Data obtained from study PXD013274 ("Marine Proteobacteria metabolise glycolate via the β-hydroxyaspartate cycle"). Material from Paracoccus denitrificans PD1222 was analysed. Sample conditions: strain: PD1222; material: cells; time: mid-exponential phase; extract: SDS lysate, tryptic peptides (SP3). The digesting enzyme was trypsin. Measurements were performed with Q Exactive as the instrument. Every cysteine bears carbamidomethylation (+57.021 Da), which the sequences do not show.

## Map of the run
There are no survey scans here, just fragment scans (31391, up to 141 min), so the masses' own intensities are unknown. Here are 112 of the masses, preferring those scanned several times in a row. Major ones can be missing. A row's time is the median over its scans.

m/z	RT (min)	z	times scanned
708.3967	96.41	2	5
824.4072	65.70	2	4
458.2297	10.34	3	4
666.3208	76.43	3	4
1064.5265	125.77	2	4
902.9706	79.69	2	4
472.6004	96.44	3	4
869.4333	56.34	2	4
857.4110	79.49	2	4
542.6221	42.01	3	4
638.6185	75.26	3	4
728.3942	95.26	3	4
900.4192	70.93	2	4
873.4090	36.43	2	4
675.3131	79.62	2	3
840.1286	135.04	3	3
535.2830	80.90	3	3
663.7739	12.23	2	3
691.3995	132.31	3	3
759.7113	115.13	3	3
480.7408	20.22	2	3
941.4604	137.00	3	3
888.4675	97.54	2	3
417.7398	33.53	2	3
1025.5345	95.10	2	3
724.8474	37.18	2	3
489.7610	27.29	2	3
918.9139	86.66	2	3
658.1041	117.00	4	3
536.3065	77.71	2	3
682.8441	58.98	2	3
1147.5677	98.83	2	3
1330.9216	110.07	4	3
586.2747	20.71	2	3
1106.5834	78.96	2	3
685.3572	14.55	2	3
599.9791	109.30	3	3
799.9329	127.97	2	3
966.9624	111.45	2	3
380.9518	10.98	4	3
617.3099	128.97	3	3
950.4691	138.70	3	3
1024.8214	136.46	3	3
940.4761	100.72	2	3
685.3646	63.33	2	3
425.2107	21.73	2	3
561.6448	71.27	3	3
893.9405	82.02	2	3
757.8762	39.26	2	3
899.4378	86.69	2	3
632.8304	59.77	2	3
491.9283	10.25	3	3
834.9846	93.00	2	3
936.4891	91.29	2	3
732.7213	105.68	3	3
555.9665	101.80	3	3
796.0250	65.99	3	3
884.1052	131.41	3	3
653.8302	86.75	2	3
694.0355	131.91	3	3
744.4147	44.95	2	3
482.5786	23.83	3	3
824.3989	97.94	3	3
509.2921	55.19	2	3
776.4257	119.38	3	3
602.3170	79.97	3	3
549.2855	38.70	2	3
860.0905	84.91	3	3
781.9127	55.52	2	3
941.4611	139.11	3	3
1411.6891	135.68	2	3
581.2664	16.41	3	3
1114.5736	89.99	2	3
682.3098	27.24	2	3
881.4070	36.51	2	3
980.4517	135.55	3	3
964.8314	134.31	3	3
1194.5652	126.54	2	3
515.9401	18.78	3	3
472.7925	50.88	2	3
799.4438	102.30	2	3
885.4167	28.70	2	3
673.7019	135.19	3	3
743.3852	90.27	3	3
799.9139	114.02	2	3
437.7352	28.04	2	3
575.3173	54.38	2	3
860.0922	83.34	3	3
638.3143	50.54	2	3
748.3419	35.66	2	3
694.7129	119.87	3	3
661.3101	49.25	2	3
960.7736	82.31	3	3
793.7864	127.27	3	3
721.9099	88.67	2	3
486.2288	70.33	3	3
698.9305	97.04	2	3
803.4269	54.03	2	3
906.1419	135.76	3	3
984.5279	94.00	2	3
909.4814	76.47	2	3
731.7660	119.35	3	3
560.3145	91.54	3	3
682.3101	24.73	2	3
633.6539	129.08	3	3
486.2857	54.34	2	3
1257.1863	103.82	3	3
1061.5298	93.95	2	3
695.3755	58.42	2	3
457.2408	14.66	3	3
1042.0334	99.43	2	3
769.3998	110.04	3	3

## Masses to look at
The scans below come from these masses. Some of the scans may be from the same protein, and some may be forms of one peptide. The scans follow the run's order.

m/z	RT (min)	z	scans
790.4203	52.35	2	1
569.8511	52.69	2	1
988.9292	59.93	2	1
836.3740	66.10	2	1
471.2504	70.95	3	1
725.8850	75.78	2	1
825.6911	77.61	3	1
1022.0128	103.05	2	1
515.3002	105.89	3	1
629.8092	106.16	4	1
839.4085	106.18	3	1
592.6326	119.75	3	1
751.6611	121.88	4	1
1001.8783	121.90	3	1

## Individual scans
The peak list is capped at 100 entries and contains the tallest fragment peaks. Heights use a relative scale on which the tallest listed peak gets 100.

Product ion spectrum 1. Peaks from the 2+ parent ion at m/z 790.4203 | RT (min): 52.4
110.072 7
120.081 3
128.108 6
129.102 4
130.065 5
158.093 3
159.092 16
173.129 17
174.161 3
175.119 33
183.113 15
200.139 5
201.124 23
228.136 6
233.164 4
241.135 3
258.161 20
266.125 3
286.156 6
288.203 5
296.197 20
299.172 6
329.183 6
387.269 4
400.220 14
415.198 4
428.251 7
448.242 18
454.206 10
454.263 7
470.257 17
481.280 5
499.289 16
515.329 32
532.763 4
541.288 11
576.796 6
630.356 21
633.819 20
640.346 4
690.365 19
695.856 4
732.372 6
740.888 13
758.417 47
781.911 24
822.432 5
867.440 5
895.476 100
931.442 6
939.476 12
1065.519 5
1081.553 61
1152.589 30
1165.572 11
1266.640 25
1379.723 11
Fragment matches:
175.119,y1 +R
288.203,y2 +I
387.269,y3 +V
515.329,y4 +Q
630.356,y5 +D
758.417,y6 +Q
895.476,y7 +H
448.242,y7^2
1081.553,y8 +W
541.288,y8^2
1152.589,y9 +A
576.796,y9^2
1266.640,y10 +N
633.819,y10^2
1379.723,y11 +L
690.365,y11^2
740.888,y12^2 +T
201.124,b2 +VT
428.251,b4 +LN
499.289,b5 +A
822.432,b7 +WH
1065.519,b9 +QD
158.093,y1-NH3
532.763,y8-NH3^2
732.372,y12-NH3^2
183.113,b2-H2O
296.197,b3-H2O
481.280,b5-H2O
173.129,a2
781.911,parent-NH3^2
200.139,internal LN-CO
228.136,internal LN
266.125,internal HQ
299.172,internal LNA
329.183,internal TLN
400.220,internal TLNA
110.072,H immonium
159.092,W immonium
Assignment: VTLNAWHQDQVIR (0.99)

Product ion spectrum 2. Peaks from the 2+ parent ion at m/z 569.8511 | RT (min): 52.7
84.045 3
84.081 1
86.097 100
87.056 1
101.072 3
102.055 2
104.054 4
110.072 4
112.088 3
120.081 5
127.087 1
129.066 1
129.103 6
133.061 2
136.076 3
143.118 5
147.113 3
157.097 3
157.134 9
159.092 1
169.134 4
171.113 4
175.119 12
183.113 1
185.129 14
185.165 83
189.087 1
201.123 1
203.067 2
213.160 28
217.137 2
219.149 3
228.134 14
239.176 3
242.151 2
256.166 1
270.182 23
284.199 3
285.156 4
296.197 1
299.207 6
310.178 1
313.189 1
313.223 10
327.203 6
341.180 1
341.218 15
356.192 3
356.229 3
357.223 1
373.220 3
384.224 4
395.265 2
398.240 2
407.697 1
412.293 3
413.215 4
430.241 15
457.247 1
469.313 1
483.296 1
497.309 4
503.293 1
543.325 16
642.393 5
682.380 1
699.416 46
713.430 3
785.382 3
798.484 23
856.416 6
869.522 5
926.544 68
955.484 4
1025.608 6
Fragment matches:
175.119,y1 +R
373.220,y3 +PT
430.241,y4 +G
543.325,y5 +I
642.393,y6 +V
699.416,y7 +G
798.484,y8 +V
869.522,y9 +A
926.544,y10 +G
1025.608,y11 +V
213.160,b2 +IV
270.182,b3 +G
341.218,b4 +A
497.309,b6 +VG
356.192,y3-NH3
413.215,y4-NH3
313.189,y6-NH3^2
185.165,a2
313.223,a4
469.313,a6
101.072,internal GA-CO
129.066,internal GA
129.103,internal VG-CO
143.118,internal AV-CO
157.097,internal VG
171.113,internal AV
228.134,internal VGA
256.166,internal VGV
285.156,internal GAVG
327.203,internal VGAV
86.097,L/I immonium
112.088,R-NH3 immonium
Assignment: IVGAVGVIGPTR (0.99)

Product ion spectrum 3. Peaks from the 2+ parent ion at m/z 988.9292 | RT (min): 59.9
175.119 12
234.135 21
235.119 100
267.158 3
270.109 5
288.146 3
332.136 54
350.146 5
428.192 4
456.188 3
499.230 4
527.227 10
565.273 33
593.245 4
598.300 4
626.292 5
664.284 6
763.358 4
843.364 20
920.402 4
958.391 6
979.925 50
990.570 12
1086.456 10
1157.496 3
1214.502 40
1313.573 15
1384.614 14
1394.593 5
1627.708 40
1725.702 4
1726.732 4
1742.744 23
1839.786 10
Fragment matches:
175.119,y1 +R
565.273,y5
843.364,y7 +YD
958.391,y8 +D
1086.456,y9 +Q
1157.496,y10 +A
1214.502,y11 +G
1313.573,y12 +V
1384.614,y13 +A
1627.708,y15 +GW
1742.744,y16 +D
1839.786,y17 +P
920.402,y17^2
235.119,b2 +HP
350.146,b3 +D
593.245,b5 +GW
664.284,b6 +A
763.358,b7 +V
1725.702,y16-NH3
332.136,b3-H2O
979.925,parent-H2O^2
270.109,internal PDG
456.188,internal PDGW
527.227,internal PDGWA
626.292,internal PDGWAV
Assignment: HPDGWAVGAQDYDFGGER (0.99)

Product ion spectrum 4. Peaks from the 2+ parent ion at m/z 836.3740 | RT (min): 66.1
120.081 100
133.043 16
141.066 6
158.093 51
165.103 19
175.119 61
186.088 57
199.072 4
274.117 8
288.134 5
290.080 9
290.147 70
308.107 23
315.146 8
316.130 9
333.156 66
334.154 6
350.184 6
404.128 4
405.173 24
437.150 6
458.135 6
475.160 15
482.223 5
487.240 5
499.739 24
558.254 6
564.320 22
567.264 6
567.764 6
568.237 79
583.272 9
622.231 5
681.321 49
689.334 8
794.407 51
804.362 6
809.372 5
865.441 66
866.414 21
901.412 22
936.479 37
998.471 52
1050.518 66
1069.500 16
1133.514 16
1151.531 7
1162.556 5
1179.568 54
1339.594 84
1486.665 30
Fragment matches:
175.119,y1 +R
290.147,y2 +D
405.173,y3 +D
568.237,y4 +Y
681.321,y5 +I
794.407,y6 +L
865.441,y7 +A
936.479,y8 +A
1050.518,y9 +N
1179.568,y10 +E
1339.594,y11 +C
1486.665,y12 +F
186.088,b2 +NA
333.156,b3 +F
622.231,b5 +CE
315.146,b3-H2O
316.130,b3-NH3
158.093,a2
290.080,internal CE
308.107,internal FC
437.150,internal FCE
475.160,internal CENA
120.081,F immonium
133.043,C(cam) immonium
Assignment: NAFCENAALIYDDR (0.99)
Further peaks fit a co-eluting peptide: TPEGPTPEGPSTVADAPPDNWVDR, charge 3, m/z 835.72; its peaks: b5 482.223, b6 583.272, y5 689.334, y6 804.362, b8 809.372, y7 901.412, y8 998.471

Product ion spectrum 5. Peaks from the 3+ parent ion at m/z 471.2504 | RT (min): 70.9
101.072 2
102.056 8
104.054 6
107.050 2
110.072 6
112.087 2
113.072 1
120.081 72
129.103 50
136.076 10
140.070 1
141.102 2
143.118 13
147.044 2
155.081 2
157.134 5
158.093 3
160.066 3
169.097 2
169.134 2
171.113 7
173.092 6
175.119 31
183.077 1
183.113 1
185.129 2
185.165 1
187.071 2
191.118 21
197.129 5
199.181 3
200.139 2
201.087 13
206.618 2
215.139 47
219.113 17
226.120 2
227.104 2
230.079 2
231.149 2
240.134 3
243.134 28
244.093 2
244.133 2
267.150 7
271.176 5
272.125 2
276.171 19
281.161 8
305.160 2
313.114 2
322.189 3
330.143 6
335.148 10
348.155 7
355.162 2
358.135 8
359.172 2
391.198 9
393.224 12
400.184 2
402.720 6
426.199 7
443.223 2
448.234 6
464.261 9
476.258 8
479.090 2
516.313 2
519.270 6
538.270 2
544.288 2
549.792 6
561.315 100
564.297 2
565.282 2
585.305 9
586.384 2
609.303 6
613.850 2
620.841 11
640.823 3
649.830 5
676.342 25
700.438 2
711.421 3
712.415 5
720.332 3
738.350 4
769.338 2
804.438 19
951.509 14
Fragment matches:
175.119,y1 +R
322.189,y2 +F
393.224,y3 +A
464.261,y4 +A
561.315,y5 +P
281.161,y5^2
676.342,y6 +D
804.438,y7 +K
402.720,y7^2
951.509,y8 +F
476.258,y8^2
549.792,y9^2 +F
585.305,y10^2 +A
649.830,y11^2 +E
243.134,b2 +IE
158.093,y1-NH3
305.160,y2-NH3
544.288,y5-NH3
640.823,y11-H2O^2
215.139,a2
141.102,internal PA-CO
169.097,internal PA
173.092,internal EA-CO
183.077,internal EA-H2O
191.118,internal AF-CO
201.087,internal EA
219.113,internal AF
240.134,internal PAA
276.171,internal FK
330.143,internal EAF-H2O
348.155,internal EAF
355.162,internal DPAA
391.198,internal FKD
538.270,internal FFKD
102.056,E immonium
112.087,R-NH3 immonium
120.081,F immonium
Assignment: IEAFFKDPAAFR (0.99)

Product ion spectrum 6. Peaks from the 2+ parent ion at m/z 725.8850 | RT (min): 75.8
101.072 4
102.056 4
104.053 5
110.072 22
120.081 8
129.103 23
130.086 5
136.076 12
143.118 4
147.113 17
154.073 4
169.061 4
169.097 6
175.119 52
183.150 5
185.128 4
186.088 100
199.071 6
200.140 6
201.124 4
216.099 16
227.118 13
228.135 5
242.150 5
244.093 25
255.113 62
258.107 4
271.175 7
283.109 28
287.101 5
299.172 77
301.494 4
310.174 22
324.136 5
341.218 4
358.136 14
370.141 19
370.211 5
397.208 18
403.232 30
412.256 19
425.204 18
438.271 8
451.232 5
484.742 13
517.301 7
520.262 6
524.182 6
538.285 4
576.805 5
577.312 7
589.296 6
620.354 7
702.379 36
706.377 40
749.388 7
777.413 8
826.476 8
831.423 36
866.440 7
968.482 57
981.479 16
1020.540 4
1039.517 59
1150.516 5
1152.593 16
Fragment matches:
175.119,y1 +R
403.232,y3 +LD
589.296,y5 +AD
702.379,y6 +L
831.423,y7 +E
968.482,y8 +H
484.742,y8^2
1039.517,y9 +A
520.262,y9^2
1152.593,y10 +L
576.805,y10^2
186.088,b2 +AN
299.172,b3 +L
412.256,b4 +L
620.354,b6 +AH
749.388,b7 +E
169.061,b2-NH3
271.175,a3
185.128,internal LA
200.140,internal NL-CO
228.135,internal NL
341.218,internal NLL
451.232,internal LAHE
102.056,E immonium
110.072,H immonium
Assignment: ANLLAHELADLDR (0.99)

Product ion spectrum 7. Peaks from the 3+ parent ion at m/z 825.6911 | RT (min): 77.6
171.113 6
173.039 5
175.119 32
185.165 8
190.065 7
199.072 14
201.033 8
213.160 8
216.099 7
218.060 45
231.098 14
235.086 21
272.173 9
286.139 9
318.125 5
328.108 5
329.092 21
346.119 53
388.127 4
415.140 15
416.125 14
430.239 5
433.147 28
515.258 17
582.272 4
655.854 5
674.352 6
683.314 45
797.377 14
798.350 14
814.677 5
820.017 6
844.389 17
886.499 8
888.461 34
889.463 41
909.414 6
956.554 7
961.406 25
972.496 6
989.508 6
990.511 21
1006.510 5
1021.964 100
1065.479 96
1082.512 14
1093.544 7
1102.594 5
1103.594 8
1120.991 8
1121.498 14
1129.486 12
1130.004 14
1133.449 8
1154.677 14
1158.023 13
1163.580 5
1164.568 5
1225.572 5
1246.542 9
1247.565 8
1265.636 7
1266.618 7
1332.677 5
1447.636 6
Fragment matches:
175.119,y1 +R
582.272,y4 +MFE
683.314,y5 +T
798.350,y6 +D
961.406,y7 +Y
1133.449,y9 +GD
1246.542,y10 +L
844.389,y14^2
1021.964,y17^2 +PEE
1065.479,y18^2 +S
1129.486,y19^2 +Q
1158.023,y20^2 +G
218.060,b2 +CG
346.119,b3 +Q
433.147,b4 +S
1120.991,y19-NH3^2
328.108,b3-H2O
329.092,b3-NH3
415.140,b4-H2O
416.125,b4-NH3
190.065,a2
318.125,a3
820.017,parent-NH3^3
171.113,internal LG
216.099,internal QS
286.139,internal GDL
1121.498,y19-NH3^2+i
Assignment: CGQSPEELRGDLGDYDTMFER (0.99)

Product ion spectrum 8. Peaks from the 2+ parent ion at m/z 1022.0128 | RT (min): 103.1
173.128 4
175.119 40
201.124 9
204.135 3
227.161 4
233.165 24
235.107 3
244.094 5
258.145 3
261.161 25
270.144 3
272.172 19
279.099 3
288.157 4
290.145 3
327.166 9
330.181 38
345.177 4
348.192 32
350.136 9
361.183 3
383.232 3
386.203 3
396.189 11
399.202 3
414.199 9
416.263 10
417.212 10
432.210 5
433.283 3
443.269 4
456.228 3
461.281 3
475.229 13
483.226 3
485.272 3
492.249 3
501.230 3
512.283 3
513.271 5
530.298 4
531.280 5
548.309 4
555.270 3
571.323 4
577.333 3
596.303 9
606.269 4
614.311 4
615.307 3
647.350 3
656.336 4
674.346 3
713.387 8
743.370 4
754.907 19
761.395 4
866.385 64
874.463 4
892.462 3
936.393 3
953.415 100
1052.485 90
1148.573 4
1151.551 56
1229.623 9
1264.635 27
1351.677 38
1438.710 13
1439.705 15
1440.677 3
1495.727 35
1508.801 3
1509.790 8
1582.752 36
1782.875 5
Fragment matches:
175.119,y1 +R
290.145,y2 +D
361.183,y3 +A
475.229,y4 +N
606.269,y5 +M
866.385,y7 +PY
953.415,y8 +S
1052.485,y9 +V
1151.551,y10 +V
1264.635,y11 +L
1351.677,y12 +S
1438.710,y13 +S
1495.727,y14 +G
1582.752,y15 +S
1782.875,y17 +SL
261.161,b2 +LF
348.192,b3 +S
461.281,b4 +L
548.309,b5 +S
936.393,y8-NH3
330.181,b3-H2O
443.269,b4-H2O
530.298,b5-H2O
674.346,b7-H2O
761.395,b8-H2O
874.463,b9-H2O
233.165,a2
433.283,a4
173.128,internal SL-CO
201.124,internal SL
235.107,internal FS
258.145,internal LSG
270.144,internal SLS-H2O
288.157,internal SLS
345.177,internal SLSG
383.232,internal VVSP
1439.705,y13+i
Assignment: LFSLSGSSLVVSPYMNADR (0.99)

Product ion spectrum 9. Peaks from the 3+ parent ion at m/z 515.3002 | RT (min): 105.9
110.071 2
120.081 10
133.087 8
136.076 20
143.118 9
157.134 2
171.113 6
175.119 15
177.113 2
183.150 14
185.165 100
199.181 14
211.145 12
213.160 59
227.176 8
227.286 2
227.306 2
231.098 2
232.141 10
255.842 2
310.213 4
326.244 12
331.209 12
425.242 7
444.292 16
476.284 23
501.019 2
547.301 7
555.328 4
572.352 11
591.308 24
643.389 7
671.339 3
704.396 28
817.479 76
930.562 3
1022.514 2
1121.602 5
Fragment matches:
175.119,y1 +R
232.141,y2 +G
331.209,y3 +V
444.292,y4 +L
572.352,y5 +Q
643.389,y6 +A
1121.602,y10
213.160,b2 +IV
310.213,b3 +P
555.328,y5-NH3
185.165,a2
183.150,internal PI-CO
211.145,internal PI
425.242,internal PIVD
136.076,Y immonium
Assignment: IVPIVDYTAQLVGR (0.99)

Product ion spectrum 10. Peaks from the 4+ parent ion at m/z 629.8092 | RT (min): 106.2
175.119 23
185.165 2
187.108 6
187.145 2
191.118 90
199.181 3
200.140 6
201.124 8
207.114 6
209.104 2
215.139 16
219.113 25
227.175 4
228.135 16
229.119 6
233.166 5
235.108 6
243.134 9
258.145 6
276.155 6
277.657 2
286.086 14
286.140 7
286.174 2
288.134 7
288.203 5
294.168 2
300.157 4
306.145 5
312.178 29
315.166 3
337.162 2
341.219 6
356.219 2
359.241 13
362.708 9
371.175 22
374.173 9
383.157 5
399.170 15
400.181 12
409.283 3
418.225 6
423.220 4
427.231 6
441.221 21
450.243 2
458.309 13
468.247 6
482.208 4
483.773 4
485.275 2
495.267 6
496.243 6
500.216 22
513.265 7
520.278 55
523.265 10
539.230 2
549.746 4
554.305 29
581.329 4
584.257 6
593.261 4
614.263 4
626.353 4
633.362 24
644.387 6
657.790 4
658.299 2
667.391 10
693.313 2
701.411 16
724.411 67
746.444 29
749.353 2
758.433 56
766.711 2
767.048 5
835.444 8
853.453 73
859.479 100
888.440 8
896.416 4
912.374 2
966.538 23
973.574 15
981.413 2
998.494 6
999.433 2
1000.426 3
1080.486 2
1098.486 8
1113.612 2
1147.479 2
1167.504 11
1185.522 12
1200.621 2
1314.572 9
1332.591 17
Fragment matches:
175.119,y1 +R
312.178,y2 +H
441.221,y3 +E
554.305,y4 +I
277.657,y4^2
667.391,y5 +L
724.411,y6 +G
362.708,y6^2
853.453,y7 +E
427.231,y7^2
966.538,y8 +I
483.773,y8^2
1113.612,y9 +F
888.440,y15^2
766.711,y20^3
219.113,b2 +AF
306.145,b3 +S
294.168,y2-H2O
835.444,y7-H2O
418.225,y7-H2O^2
288.134,b3-H2O
693.313,b13-H2O^2
191.118,a2
300.157,internal IEG
315.166,internal SVQ
337.162,internal QAH
356.219,internal LIE
374.173,internal PEF
767.048,y20^3+i
Assignment: AFSVQAHPEFSDSFIEGLIEHR (0.99)
Further peaks fit a co-eluting peptide: GDINLLLPFEK, charge 2, m/z 629.86; its peaks: y2 276.155, b3 286.140, b4 400.181, b5 513.265, y4 520.278, b6 626.353, y5 633.362, y6 746.444, y8 973.574

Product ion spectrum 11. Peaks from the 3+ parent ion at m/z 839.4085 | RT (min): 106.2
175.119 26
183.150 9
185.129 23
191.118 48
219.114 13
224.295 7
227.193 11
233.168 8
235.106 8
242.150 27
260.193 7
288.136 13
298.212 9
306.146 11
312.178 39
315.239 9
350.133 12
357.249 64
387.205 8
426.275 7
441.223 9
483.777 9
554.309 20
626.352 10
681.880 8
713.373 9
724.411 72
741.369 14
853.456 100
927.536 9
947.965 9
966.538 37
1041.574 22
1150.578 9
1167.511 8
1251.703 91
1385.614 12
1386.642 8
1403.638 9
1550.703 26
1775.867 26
The same neutral mass as scan 10, at another charge and at about the same time. The peaks in common include that scan's y1, y2, y3, y4, y6, y7, y8 and y8^2.
Fragment matches:
175.119,y1 +R
312.178,y2 +H
441.223,y3 +E
554.309,y4 +I
724.411,y6 +GL
853.456,y7 +E
966.538,y8 +I
483.777,y8^2
1775.867,y15
219.114,b2 +AF
306.146,b3 +S
741.369,b7
1403.638,b13
1550.703,b14 +F
947.965,y16-H2O^2
288.136,b3-H2O
387.205,b4-H2O
1385.614,b13-H2O
191.118,a2
713.373,a7
350.133,internal FSD
Assignment: AFSVQAHPEFSDSFIEGLIEHR (0.99)

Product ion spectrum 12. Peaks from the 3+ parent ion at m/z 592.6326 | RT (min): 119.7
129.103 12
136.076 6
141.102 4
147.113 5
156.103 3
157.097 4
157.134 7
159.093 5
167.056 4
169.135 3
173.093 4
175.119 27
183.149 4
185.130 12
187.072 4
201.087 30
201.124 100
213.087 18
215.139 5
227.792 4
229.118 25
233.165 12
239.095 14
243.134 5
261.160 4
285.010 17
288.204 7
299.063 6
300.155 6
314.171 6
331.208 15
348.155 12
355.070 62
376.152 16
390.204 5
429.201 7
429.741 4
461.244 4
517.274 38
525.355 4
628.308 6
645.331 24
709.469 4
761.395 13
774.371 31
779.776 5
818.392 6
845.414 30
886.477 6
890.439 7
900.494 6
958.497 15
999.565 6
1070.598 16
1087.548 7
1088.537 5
Fragment matches:
175.119,y1 +R
331.208,y3 +GV
517.274,y5 +GE
645.331,y6 +Q
774.371,y7 +E
845.414,y8 +A
958.497,y9 +L
1087.548,y10 +E
229.118,b2 +DI
300.155,b3 +A
429.201,b4 +E
818.392,b7 +FLE
628.308,y6-NH3
201.124,a2
129.103,internal GV-CO
157.097,internal GV
157.134,internal IA-CO
173.093,internal AE-CO
185.130,internal IA
187.072,internal GE
201.087,internal AE
215.139,internal LE-CO
233.165,internal FL-CO
243.134,internal LE
261.160,internal FL
314.171,internal IAE
348.155,internal AEF
390.204,internal EFL
Assignment: DIAEFLELAEQGEGVR (0.99)

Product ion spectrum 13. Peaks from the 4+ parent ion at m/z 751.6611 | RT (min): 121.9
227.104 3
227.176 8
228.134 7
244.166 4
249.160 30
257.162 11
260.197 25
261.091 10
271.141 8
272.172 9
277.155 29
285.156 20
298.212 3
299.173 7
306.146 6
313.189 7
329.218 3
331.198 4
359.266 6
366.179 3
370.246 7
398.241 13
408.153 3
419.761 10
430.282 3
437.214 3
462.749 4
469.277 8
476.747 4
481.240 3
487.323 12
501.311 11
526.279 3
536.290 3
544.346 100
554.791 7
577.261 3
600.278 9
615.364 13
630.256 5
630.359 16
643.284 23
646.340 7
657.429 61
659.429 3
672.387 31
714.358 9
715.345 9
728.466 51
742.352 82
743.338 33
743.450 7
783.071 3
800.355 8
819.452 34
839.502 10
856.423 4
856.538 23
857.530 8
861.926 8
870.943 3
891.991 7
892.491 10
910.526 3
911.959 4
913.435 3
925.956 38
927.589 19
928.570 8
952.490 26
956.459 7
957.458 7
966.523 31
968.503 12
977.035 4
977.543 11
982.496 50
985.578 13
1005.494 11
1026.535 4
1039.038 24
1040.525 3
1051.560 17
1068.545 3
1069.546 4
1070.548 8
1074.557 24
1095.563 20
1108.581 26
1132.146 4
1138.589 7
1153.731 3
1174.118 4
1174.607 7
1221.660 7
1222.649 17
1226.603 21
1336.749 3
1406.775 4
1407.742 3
Fragment matches:
260.197,y2 +IK
359.266,y3 +V
487.323,y5 +GA
244.166,y5^2
544.346,y6 +G
657.429,y7 +L
329.218,y7^2
728.466,y8 +A
1153.731,y12
891.991,y17^2
977.035,y19^2 +GI
306.146,b3 +AAY
643.284,b6 +AEH
742.352,b7 +V
952.490,b9 +PL
476.747,b9^2
1051.560,b10 +V
526.279,b10^2
1108.581,b11 +G
554.791,b11^2
1221.660,b12 +I
861.926,b16^2
925.956,b17^2 +Q
982.496,b18^2 +I
1039.038,b19^2 +I
1074.557,b20^2 +A
1138.589,b21^2 +Q
783.071,b22^3 +A
839.502,y9-NH3
714.358,a7
227.176,internal II
228.134,internal LGG
271.141,internal AQA
285.156,internal GGAV
298.212,internal IIA
299.173,internal ALGG
313.189,internal IAQ
366.179,internal EHV
437.214,internal AEHV
892.491,y17^2+i
Assignment: AAYAEHVPLVGICFGHQIIAQALGGAVIK (0.99)
Further peaks fit a co-eluting peptide: YLMEFFGPVFPR, charge 2, m/z 751.88; its peaks: y2 272.172, b2 277.155, y5 615.364, y6 672.387, y7 819.452, y8 966.523, y9 1095.563, y10 1226.603

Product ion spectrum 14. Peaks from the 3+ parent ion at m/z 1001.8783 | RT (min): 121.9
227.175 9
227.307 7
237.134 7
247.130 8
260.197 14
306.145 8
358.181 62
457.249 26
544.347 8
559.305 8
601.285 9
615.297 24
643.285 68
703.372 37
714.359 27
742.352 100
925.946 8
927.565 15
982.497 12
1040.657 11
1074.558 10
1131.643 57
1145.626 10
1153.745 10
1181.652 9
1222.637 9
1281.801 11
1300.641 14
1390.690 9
The same neutral mass as scan 13, in a different charge state and at about the same time. Shared peaks include scan 13's b3, b6, b7, b17^2, b18^2, b20^2, y2 and y6.
Fragment matches:
260.197,y2 +IK
544.347,y6
927.565,y10
1040.657,y11 +I
1281.801,y13 +QI
1131.643,y22^2
306.145,b3 +AAY
643.285,b6 +AEH
742.352,b7 +V
925.946,b17^2
982.497,b18^2 +I
1074.558,b20^2 +IA
714.359,a7
227.175,internal II
237.134,internal HV
Assignment: AAYAEHVPLVGICFGHQIIAQALGGAVIK (0.90)

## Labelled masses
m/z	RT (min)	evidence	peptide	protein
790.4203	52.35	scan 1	VTLNAWHQDQVIR	Glutamine amidotransferase class-I (A1B1V3)
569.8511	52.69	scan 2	IVGAVGVIGPTR	hrcA
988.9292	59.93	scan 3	HPDGWAVGAQDYDFGGER	Glutamine amidotransferase class-I (A1B1V3)
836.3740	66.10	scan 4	NAFCENAALIYDDR	Glutamine amidotransferase class-I (A1B1V3)
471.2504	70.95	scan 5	IEAFFKDPAAFR	Glutamine amidotransferase class-I (A1B1V3)
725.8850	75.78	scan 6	ANLLAHELADLDR	hrcA
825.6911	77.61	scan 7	CGQSPEELRGDLGDYDTMFER	Glutamine amidotransferase class-I (A1B1V3)
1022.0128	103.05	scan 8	LFSLSGSSLVVSPYMNADR	hrcA
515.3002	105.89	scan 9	IVPIVDYTAQLVGR	hrcA
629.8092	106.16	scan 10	AFSVQAHPEFSDSFIEGLIEHR	Glutamine amidotransferase class-I (A1B1V3)
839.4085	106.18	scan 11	AFSVQAHPEFSDSFIEGLIEHR	Glutamine amidotransferase class-I (A1B1V3)
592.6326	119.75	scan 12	DIAEFLELAEQGEGVR	hrcA
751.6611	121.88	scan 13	AAYAEHVPLVGICFGHQIIAQALGGAVIK	Glutamine amidotransferase class-I (A1B1V3)
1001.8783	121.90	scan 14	AAYAEHVPLVGICFGHQIIAQALGGAVIK	Glutamine amidotransferase class-I (A1B1V3)

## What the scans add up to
- Scans 1, 3, 4, 5, 7, 10, 11, 13 and 14: 7 peptides of Glutamine amidotransferase class-I (Pden_1396, A1B1V3). These scans cover residues 8-28, 82-141, 152-187 and 217-228 of its 238 residues.
- Scans 2, 6, 8, 9 and 12: 5 peptides of Heat-inducible transcription repressor HrcA (hrcA, A1AXY2). These scans cover residues 245-257, 270-285, 294-312, 314-325 and 331-344 of its 351 residues.